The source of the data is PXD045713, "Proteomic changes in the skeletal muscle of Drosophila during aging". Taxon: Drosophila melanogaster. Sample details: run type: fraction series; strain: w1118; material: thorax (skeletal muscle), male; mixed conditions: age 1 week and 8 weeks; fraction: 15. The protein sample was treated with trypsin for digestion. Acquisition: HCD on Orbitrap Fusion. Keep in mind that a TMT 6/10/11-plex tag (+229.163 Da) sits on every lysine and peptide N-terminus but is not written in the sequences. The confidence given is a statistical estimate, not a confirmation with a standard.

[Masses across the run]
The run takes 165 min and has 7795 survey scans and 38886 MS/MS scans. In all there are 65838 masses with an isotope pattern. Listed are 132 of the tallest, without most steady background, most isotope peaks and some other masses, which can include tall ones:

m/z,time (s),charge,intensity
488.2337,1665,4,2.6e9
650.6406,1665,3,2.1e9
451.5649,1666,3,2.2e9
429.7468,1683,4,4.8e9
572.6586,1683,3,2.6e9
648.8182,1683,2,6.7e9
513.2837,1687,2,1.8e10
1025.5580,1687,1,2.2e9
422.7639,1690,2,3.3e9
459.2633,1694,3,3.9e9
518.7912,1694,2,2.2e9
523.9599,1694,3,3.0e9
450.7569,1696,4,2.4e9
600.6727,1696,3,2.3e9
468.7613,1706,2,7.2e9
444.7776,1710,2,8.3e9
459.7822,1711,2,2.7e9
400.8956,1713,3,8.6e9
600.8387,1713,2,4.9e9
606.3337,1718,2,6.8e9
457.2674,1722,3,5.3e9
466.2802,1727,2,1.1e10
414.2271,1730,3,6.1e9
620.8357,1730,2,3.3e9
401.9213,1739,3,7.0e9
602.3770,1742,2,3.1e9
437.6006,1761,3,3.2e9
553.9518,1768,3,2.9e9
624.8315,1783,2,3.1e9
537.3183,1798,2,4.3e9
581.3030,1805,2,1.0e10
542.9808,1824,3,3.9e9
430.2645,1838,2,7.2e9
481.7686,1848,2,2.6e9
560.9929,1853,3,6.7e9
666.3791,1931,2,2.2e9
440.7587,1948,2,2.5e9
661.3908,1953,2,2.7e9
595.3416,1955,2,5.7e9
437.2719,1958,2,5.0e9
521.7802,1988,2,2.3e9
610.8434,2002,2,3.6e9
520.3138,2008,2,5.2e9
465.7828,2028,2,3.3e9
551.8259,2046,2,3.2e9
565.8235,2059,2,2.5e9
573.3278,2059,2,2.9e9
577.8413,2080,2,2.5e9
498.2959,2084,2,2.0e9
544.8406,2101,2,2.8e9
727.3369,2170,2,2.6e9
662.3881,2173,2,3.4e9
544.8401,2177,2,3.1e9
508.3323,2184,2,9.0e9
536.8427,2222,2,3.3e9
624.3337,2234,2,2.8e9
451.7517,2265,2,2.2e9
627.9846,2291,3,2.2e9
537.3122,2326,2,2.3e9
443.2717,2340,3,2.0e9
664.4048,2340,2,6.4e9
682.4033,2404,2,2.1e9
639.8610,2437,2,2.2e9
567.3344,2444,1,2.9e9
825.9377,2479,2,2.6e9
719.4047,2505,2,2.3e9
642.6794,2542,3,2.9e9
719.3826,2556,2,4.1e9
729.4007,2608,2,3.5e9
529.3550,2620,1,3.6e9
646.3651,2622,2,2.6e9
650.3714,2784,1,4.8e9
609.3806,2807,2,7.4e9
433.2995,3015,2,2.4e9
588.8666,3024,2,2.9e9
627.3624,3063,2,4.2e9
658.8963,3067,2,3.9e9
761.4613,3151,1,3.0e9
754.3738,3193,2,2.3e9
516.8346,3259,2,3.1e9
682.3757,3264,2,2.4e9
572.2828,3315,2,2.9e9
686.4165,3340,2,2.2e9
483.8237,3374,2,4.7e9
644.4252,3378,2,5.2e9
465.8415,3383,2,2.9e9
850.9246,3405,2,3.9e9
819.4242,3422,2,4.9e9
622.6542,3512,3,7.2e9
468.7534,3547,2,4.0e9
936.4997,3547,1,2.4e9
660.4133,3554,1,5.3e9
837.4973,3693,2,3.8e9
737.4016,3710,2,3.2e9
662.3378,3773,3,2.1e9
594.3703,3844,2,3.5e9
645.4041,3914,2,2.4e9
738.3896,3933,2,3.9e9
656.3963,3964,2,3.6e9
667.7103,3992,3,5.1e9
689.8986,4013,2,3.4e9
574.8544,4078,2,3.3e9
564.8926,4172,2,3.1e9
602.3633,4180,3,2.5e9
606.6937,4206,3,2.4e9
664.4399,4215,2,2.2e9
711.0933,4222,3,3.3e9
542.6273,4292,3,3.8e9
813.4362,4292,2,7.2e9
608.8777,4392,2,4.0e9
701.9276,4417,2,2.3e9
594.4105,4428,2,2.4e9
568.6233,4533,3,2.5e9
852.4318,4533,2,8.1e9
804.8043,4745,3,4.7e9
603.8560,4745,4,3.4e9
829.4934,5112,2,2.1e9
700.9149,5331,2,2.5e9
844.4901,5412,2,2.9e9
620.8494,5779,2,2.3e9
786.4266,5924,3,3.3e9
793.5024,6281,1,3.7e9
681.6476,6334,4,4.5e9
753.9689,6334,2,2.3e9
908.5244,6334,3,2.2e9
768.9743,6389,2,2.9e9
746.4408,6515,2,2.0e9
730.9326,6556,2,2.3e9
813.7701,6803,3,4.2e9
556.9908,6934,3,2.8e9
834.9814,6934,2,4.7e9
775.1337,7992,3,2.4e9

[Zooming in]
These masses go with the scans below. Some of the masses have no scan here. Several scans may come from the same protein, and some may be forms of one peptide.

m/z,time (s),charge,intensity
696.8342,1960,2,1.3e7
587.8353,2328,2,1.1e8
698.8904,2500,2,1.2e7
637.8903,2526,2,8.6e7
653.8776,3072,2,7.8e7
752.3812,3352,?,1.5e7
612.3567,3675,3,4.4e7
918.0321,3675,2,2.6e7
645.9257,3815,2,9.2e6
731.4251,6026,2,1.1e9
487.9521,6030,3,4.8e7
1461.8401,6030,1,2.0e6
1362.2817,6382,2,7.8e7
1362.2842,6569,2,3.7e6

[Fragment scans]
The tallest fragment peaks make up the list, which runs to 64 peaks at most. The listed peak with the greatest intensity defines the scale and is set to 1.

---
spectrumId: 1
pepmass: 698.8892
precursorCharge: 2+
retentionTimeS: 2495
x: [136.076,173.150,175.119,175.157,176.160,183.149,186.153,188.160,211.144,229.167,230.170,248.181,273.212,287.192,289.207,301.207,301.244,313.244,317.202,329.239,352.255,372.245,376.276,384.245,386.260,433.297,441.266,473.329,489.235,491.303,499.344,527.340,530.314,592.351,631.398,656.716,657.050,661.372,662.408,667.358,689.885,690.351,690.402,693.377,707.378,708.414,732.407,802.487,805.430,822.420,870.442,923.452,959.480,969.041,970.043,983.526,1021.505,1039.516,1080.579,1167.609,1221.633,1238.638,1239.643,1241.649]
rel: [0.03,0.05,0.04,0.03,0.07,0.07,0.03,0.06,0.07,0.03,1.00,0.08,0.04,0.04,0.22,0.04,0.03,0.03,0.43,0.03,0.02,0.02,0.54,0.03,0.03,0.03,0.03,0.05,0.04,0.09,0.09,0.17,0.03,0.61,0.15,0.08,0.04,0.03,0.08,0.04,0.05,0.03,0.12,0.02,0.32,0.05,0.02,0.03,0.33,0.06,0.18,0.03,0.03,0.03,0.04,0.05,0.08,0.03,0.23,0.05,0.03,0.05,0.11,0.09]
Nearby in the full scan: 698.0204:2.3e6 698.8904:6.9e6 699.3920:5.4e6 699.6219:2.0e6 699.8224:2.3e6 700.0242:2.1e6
Explained peaks: 136.076 -> Y immonium, 183.149 -> int. PL-CO, 211.144 -> int. PL, 230.170 -> intact tag, 289.207 -> a1, 317.202 -> b1, 376.276 -> y1, 386.260 -> a2, 489.235 -> int. PLYD, 491.303 -> y2, 499.344 -> a3, 527.340 -> b3, 592.351 -> y3, 662.408 -> a4, 689.885 -> parent-H2O++, 690.351 -> y4-NH3, 690.402 -> b4, 707.378 -> y4, 805.430 -> b5, 870.442 -> y5, 983.526 -> y6, 1021.505 -> b7, 1080.579 -> y7
Leading candidate: SPLYDTDK
Est. probability: 99%
Not ruled out: n/a

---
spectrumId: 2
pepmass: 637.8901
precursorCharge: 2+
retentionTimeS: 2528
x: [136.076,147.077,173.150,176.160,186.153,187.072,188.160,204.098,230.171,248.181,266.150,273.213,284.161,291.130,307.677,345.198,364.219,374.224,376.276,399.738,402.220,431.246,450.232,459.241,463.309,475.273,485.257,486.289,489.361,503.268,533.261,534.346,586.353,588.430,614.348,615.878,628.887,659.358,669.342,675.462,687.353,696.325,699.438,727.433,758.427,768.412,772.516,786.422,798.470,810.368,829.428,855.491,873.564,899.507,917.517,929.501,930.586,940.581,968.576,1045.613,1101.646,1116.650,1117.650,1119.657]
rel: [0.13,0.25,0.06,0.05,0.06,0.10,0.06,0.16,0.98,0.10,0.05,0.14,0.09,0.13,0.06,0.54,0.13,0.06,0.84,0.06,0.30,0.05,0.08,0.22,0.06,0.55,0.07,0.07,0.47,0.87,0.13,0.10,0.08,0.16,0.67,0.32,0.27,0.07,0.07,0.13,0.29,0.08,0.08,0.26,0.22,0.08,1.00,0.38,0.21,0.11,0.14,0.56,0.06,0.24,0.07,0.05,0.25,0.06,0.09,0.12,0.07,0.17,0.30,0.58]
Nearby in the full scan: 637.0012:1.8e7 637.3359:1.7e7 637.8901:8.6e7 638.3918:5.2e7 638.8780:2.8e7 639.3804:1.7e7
Explained peaks: 230.171 -> intact tag, 266.150 -> int. PSV-H2O, 284.161 -> int. PSV, 345.198 -> b1, 374.224 -> a2, 376.276 -> y1, 402.220 -> b2, 475.273 -> a3, 485.257 -> b3-H2O, 489.361 -> y2, 503.268 -> b3, 588.430 -> y3, 628.887 -> parent-H2O++, 659.358 -> a5, 669.342 -> b5-H2O, 675.462 -> y4, 687.353 -> b5, 758.427 -> a6, 768.412 -> b6-H2O, 772.516 -> y5, 786.422 -> b6, 873.564 -> y6, 899.507 -> b7, 930.586 -> y7
Leading candidate: DGTPSVIK
Est. probability: 99%
Not ruled out: n/a

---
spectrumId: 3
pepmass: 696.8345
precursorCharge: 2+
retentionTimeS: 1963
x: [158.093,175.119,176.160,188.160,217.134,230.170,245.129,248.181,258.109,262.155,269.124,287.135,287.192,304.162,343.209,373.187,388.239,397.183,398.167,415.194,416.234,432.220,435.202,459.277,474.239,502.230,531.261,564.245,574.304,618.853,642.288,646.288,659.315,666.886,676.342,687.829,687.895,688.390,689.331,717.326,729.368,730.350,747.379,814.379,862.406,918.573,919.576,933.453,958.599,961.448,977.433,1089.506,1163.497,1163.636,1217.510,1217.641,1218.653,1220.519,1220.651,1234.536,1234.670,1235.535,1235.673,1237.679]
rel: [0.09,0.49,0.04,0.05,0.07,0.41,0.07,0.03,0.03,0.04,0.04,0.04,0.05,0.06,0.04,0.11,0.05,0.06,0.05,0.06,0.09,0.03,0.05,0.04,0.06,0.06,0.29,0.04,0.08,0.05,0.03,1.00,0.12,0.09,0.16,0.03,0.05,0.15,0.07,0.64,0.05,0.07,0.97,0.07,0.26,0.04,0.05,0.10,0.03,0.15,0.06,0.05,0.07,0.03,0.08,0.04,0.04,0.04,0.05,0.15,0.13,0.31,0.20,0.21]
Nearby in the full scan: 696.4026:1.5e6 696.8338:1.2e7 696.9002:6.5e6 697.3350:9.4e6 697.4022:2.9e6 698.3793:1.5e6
Explained peaks: 158.093 -> y1-NH3, 175.119 -> y1, 217.134 -> int. PF-CO, 230.170 -> intact tag, 245.129 -> int. PF, 258.109 -> int. QE, 287.135 -> y2-NH3, 287.192 -> b1, 304.162 -> y2, 373.187 -> int. PFQ, 388.239 -> a2, 415.194 -> y3-NH3, 416.234 -> b2, 432.220 -> y3, 502.230 -> int. PFQE, 531.261 -> b3, 646.288 -> b4, 659.315 -> y5-NH3, 676.342 -> y5, 687.829 -> parent-H2O++, 689.331 -> a5, 717.326 -> b5, 729.368 -> y6-H2O, 730.350 -> y6-NH3, 747.379 -> y6, 814.379 -> b6, 862.406 -> y7, 933.453 -> a7, 961.448 -> b7, 977.433 -> y8, 1089.506 -> b8
Leading candidate: GEDDAPFQER
Est. probability: 99%
Not ruled out: n/a

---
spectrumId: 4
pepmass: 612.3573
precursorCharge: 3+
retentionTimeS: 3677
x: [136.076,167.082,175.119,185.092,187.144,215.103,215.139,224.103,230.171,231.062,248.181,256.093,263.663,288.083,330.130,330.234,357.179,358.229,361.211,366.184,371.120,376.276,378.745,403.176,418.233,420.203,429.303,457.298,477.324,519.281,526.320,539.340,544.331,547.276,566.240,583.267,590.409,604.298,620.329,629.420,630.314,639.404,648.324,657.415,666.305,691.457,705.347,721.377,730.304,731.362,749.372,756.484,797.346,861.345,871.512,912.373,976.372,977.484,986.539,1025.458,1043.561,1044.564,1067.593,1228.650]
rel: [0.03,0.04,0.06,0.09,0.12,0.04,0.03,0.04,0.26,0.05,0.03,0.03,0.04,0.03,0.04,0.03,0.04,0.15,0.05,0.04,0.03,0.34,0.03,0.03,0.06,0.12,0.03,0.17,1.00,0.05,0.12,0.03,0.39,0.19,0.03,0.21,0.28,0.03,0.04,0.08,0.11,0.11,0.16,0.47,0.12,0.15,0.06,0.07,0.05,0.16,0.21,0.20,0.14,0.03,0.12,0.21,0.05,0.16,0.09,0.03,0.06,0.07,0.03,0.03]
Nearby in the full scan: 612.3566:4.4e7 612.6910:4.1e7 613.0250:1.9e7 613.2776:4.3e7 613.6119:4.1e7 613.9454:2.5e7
Explained peaks: 187.144 -> int. TI-CO, 215.103 -> int. VD, 215.139 -> int. TI, 230.171 -> intact tag, 231.062 -> int. DD, 288.083 -> int. DDG, 330.130 -> int. VDD, 330.234 -> a1, 358.229 -> b1, 376.276 -> y1, 429.303 -> a2, 457.298 -> b2, 477.324 -> y2, 526.320 -> b3-H2O, 544.331 -> b3, 590.409 -> y3, 629.420 -> a4, 639.404 -> b4-H2O, 657.415 -> b4, 691.457 -> y4, 756.484 -> b5, 871.512 -> b6, 986.539 -> b7, 1043.561 -> b8, 1044.564 -> b8 isotope
Leading candidate: QVSIVDDGTTITK
Est. probability: 99%
Not ruled out: n/a
Probable second peptide in the scan: MGETTIDMM[+15.9949]YGGMR (3+), giving 175.119 -> y1, 418.233 -> b2, 420.203 -> y4, 547.276 -> b3, 583.267 -> y5, 648.324 -> b4, 730.304 -> y6, 749.372 -> b5, 861.345 -> y7, 976.372 -> y8, 977.484 -> b7

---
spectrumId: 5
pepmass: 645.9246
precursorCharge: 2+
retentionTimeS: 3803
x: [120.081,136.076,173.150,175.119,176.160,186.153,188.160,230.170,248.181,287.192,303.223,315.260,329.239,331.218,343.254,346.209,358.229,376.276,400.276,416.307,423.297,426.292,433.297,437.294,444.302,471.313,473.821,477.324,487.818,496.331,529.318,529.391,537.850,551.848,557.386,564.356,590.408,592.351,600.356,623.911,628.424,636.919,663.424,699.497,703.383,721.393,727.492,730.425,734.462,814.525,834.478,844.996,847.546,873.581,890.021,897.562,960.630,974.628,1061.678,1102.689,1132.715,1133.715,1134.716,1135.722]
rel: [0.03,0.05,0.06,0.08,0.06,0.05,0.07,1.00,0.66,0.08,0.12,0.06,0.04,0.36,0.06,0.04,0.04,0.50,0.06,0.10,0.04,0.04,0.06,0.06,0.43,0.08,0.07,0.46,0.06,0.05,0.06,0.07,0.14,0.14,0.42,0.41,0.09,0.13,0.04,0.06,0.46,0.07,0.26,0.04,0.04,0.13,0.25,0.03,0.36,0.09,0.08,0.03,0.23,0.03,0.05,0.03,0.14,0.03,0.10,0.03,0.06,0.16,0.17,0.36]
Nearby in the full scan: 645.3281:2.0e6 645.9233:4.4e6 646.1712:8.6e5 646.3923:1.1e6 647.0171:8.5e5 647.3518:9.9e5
Explained peaks: 230.170 -> intact tag, 303.223 -> a1, 331.218 -> b1, 376.276 -> y1, 416.307 -> a2, 426.292 -> b2-H2O, 444.302 -> b2, 477.324 -> y2, 529.391 -> a3, 557.386 -> b3, 564.356 -> y3, 628.424 -> b4, 636.919 -> parent-H2O++, 663.424 -> y4, 699.497 -> a5, 727.492 -> b5, 734.462 -> y5, 814.525 -> b6, 847.546 -> y6, 897.562 -> b7-H2O, 960.630 -> y7
Leading candidate: TLLAVSTK
Est. probability: 99%
Not ruled out: n/a

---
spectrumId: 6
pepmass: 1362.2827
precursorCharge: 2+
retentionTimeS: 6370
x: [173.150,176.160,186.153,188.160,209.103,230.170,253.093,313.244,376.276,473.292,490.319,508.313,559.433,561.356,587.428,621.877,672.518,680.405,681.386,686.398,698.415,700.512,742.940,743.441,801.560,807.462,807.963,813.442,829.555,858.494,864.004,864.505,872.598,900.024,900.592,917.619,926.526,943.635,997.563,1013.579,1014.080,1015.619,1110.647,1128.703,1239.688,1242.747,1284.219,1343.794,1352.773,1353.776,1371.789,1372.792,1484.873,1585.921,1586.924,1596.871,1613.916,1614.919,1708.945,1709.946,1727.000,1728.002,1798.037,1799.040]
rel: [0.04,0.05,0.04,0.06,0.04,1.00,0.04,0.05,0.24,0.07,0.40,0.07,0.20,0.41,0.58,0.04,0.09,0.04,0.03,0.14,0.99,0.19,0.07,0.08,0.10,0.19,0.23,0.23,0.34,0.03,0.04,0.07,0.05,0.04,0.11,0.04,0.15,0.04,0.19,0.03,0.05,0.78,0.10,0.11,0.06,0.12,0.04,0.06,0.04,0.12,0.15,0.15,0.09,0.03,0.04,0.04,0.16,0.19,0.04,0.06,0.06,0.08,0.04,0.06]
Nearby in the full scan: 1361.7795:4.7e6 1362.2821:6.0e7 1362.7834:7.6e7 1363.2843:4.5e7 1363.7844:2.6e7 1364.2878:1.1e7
Explained peaks: 209.103 -> int. HA, 230.170 -> intact tag, 253.093 -> int. DH, 376.276 -> y1, 473.292 -> y2-NH3, 490.319 -> y2, 559.433 -> a1, 561.356 -> y3, 587.428 -> b1, 672.518 -> a2, 680.405 -> y4-H2O, 681.386 -> y4-NH3, 698.415 -> y4, 700.512 -> b2, 742.940 -> b9++, 743.441 -> b9++ isotope, 801.560 -> a3, 807.462 -> b10++, 807.963 -> b10++ isotope, 813.442 -> y5, 829.555 -> b3, 864.004 -> b11++, 864.505 -> b11++ isotope, 872.598 -> a4, 900.592 -> b4, 926.526 -> y6, 997.563 -> y7, 1013.579 -> b14++, 1014.080 -> b14++ isotope, 1015.619 -> b5, 1110.647 -> y8, 1128.703 -> b6, 1239.688 -> y9, 1242.747 -> b7, 1343.794 -> a8, 1352.773 -> y10, 1353.776 -> parent-NH3++, 1371.789 -> b8, 1372.792 -> b8 isotope, 1484.873 -> b9, 1585.921 -> a10, 1586.924 -> a10 isotope, 1613.916 -> b10, 1614.919 -> b10 isotope, 1708.945 -> y13, 1709.946 -> y13 isotope, 1727.000 -> b11, 1728.002 -> b11 isotope, 1798.037 -> b12, 1799.040 -> b12 isotope
Leading candidate: KLEADINELEIALDHANK
Est. probability: 99%
Not ruled out: n/a

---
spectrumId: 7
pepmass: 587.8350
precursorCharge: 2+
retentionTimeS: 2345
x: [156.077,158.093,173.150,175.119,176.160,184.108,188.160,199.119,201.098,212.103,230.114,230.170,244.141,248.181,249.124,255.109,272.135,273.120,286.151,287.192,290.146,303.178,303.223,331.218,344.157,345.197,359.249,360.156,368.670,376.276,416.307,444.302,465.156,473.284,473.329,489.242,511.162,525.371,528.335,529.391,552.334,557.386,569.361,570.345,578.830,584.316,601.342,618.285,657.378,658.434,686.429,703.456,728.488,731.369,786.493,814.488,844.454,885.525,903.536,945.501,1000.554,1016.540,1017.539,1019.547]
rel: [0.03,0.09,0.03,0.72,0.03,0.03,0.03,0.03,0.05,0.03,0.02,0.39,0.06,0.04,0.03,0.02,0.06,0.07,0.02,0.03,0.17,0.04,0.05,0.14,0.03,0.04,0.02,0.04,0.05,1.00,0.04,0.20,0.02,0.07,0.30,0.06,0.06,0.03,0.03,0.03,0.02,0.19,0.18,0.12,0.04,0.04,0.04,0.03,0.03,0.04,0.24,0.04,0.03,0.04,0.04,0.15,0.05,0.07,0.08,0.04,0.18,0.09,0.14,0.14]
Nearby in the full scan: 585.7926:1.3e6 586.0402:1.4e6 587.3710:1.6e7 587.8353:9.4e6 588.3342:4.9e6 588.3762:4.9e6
Explained peaks: 158.093 -> y1-NH3, 175.119 -> y1, 230.170 -> intact tag, 272.135 -> y2-H2O, 273.120 -> y2-NH3, 290.146 -> y2, 303.223 -> a1, 331.218 -> b1, 344.157 -> y3-NH3, 416.307 -> a2, 444.302 -> b2, 489.242 -> y4, 529.391 -> a3, 557.386 -> b3, 578.830 -> parent-H2O++, 618.285 -> y5, 658.434 -> a4, 686.429 -> b4, 731.369 -> y6, 786.493 -> a5, 814.488 -> b5, 844.454 -> y7, 885.525 -> b6, 1000.554 -> b7
Leading candidate: TLLEQADR
Est. probability: 99%
Not ruled out: n/a

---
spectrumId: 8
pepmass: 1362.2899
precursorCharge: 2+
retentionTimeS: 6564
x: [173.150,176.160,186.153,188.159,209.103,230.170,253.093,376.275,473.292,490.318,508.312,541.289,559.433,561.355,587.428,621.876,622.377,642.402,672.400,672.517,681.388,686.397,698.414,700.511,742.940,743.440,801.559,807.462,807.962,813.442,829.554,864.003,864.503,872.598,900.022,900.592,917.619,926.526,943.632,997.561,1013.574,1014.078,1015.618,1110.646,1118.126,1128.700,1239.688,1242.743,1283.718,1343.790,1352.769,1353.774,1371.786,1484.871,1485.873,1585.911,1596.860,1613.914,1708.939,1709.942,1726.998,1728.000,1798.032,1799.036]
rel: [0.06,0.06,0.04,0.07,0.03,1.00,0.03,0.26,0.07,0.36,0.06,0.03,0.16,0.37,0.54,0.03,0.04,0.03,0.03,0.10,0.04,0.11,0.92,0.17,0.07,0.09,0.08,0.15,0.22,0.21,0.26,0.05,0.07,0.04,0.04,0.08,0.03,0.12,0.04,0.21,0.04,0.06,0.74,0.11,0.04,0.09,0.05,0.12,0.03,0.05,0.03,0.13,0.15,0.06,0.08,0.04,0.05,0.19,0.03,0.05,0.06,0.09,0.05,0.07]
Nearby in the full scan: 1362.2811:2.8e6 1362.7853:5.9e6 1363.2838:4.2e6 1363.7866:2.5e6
Same precursor as scan 6, but 3 min later. The peaks in common include that scan's y4, y5, y6, y7, y8, y9, y10 and y13.
Explained peaks: 209.103 -> int. HA, 230.170 -> intact tag, 253.093 -> int. DH, 376.275 -> y1, 473.292 -> y2-NH3, 490.318 -> y2, 559.433 -> a1, 561.355 -> y3, 587.428 -> b1, 672.517 -> a2, 681.388 -> y4-NH3, 698.414 -> y4, 700.511 -> b2, 742.940 -> b9++, 743.440 -> b9++ isotope, 801.559 -> a3, 807.462 -> b10++, 807.962 -> b10++ isotope, 813.442 -> y5, 829.554 -> b3, 864.003 -> b11++, 864.503 -> b11++ isotope, 872.598 -> a4, 900.592 -> b4, 926.526 -> y6, 997.561 -> y7, 1013.574 -> b14++, 1014.078 -> b14++ isotope, 1015.618 -> b5, 1110.646 -> y8, 1128.700 -> b6, 1239.688 -> y9, 1242.743 -> b7, 1343.790 -> a8, 1352.769 -> y10, 1353.774 -> parent-NH3++, 1371.786 -> b8, 1484.871 -> b9, 1485.873 -> b9 isotope, 1585.911 -> a10, 1613.914 -> b10, 1708.939 -> y13, 1709.942 -> y13 isotope, 1726.998 -> b11, 1728.000 -> b11 isotope, 1798.032 -> b12, 1799.036 -> b12 isotope
Leading candidate: KLEADINELEIALDHANK
Est. probability: 90%
Not ruled out: n/a

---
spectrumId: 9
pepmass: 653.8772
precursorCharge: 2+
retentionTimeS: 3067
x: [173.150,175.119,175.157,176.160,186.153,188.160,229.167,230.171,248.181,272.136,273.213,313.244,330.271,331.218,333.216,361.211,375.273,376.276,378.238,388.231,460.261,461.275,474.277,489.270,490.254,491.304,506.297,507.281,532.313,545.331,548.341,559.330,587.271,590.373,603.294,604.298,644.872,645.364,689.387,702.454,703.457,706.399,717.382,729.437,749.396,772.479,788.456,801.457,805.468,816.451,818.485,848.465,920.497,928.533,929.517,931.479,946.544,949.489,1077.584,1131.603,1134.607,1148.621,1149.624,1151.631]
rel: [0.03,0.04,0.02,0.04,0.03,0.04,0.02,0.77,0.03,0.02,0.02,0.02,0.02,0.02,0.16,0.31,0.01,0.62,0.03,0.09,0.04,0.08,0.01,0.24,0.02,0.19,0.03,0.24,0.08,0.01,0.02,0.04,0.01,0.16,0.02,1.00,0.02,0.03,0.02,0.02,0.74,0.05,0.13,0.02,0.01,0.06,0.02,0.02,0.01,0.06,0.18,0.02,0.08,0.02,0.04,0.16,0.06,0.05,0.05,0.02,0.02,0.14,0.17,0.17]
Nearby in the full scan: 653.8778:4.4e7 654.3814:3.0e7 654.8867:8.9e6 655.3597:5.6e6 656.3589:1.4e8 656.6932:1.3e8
Explained peaks: 230.171 -> intact tag, 333.216 -> a1, 361.211 -> b1, 376.276 -> y1, 461.275 -> a2, 474.277 -> y2-NH3, 489.270 -> b2, 491.304 -> y2, 587.271 -> b3-NH3, 590.373 -> y3, 604.298 -> b3, 644.872 -> parent-H2O++, 645.364 -> parent-NH3++, 689.387 -> a4, 703.457 -> y4, 717.382 -> b4, 788.456 -> a5, 801.457 -> y5-NH3, 816.451 -> b5, 818.485 -> y5, 928.533 -> y6-H2O, 929.517 -> y6-NH3, 931.479 -> b6, 946.544 -> y6
Leading candidate: MQDLVDK
Est. probability: 99%
Not ruled out: n/a

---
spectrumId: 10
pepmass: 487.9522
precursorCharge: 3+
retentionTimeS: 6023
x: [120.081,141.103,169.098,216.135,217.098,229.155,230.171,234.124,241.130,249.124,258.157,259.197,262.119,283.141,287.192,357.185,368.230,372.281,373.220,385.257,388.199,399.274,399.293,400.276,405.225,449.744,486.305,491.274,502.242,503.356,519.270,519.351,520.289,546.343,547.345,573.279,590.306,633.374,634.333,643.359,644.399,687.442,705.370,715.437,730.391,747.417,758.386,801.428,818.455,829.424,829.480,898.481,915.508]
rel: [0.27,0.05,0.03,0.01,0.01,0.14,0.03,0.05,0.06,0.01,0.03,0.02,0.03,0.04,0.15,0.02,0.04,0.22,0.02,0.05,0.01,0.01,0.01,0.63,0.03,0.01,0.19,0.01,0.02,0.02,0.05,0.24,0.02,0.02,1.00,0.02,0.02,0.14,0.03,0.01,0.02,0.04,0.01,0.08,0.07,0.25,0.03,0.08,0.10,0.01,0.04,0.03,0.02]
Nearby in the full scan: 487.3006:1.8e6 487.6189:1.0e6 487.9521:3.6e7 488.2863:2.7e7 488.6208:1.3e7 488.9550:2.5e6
Explained peaks: 120.081 -> F immonium, 141.103 -> int. PA-CO, 169.098 -> int. PA, 229.155 -> y2, 230.171 -> intact tag, 234.124 -> int. NF-CO, 249.124 -> int. FT, 258.157 -> int. TR, 259.197 -> a1, 262.119 -> int. NF, 283.141 -> int. PAN, 287.192 -> b1, 368.230 -> y3-NH3, 372.281 -> a2, 385.257 -> y3, 400.276 -> b2, 405.225 -> int. FTR, 449.744 -> y8-NH3++, 486.305 -> y4, 519.270 -> int. NFTR, 519.351 -> a3, 547.345 -> b3, 633.374 -> y5, 644.399 -> b4, 687.442 -> a5, 715.437 -> b5, 730.391 -> y6-NH3, 747.417 -> y6, 801.428 -> y7-NH3, 818.455 -> y7, 829.480 -> b6, 898.481 -> y8-NH3, 915.508 -> y8
Leading candidate: GLFPANFTRPI
Est. probability: 99%
Not ruled out: n/a

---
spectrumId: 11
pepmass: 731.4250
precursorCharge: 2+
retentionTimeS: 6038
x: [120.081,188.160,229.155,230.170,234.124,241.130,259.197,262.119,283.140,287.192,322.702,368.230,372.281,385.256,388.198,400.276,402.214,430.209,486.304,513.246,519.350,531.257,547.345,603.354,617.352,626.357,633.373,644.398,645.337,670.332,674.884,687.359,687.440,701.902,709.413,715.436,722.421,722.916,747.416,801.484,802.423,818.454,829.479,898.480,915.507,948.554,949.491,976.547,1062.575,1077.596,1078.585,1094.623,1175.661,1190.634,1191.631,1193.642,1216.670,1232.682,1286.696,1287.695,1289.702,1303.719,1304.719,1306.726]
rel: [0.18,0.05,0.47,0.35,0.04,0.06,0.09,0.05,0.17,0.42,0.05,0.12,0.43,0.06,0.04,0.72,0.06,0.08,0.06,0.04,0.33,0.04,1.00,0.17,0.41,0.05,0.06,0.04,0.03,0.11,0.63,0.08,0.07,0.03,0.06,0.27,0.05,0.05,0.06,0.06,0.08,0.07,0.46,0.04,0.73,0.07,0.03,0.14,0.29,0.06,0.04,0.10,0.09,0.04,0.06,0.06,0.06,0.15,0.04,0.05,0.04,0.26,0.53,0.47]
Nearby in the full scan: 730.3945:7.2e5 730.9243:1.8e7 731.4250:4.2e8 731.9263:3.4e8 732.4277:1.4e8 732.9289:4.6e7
The same neutral mass as scan 10, at another charge and at about the same time. Shared peaks include scan 10's b6, y2, y3, y4, y5, y6, y7 and y8.
Explained peaks: 120.081 -> F immonium, 229.155 -> y2, 230.170 -> intact tag, 234.124 -> int. NF-CO, 259.197 -> a1, 262.119 -> int. NF, 283.140 -> int. PAN, 287.192 -> b1, 368.230 -> y3-NH3, 372.281 -> a2, 385.256 -> y3, 400.276 -> b2, 430.209 -> int. FPAN, 486.304 -> y4, 519.350 -> a3, 531.257 -> int. PANFT, 547.345 -> b3, 617.352 -> b9++, 633.373 -> y5, 644.398 -> b4, 687.359 -> int. PANFTR, 687.440 -> a5, 715.436 -> b5, 722.421 -> parent-H2O++, 722.916 -> parent-NH3++, 747.416 -> y6, 801.484 -> a6, 818.454 -> y7, 829.479 -> b6, 898.480 -> y8-NH3, 915.507 -> y8, 948.554 -> a7, 976.547 -> b7, 1062.575 -> y9, 1077.596 -> b8, 1175.661 -> y10, 1216.670 -> b9-NH3
Leading candidate: GLFPANFTRPI
Est. probability: 99%
Not ruled out: n/a

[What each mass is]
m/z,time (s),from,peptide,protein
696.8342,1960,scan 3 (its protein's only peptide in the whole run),GEDDAPFQER,GH08896p (Q8SZU6) (rests on one peptide)
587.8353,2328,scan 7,TLLEQADR,Mhc
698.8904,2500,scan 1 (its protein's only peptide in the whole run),SPLYDTDK,Isoform E of Uncharacterized protein CG45076 (C0HK92-2) (rests on one peptide)
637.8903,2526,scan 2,DGTPSVIK,Hml
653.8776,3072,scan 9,MQDLVDK,Mhc
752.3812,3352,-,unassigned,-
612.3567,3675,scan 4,QVSIVDDGTTITK,Hml
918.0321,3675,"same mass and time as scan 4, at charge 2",QVSIVDDGTTITK,Hml
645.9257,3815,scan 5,TLLAVSTK,Hml
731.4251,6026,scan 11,GLFPANFTRPI,Amph
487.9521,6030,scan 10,GLFPANFTRPI,Amph
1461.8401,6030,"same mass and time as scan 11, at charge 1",GLFPANFTRPI,Amph
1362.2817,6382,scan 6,KLEADINELEIALDHANK,Mhc
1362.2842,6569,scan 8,KLEADINELEIALDHANK,Mhc

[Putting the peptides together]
- Scans 2, 4 and 5: 3 peptides of Hemolectin (Hml, Q9U5D0). These scans cover residues 922-929, 2606-2618 and 2805-2812 of its 3843 residues.
- Scans 6, 7, 8 and 9: 3 peptides of Myosin heavy chain, muscle (Mhc, P05661). These scans cover residues 1616-1633, 1689-1696 and 1863-1869 of its 1962 residues.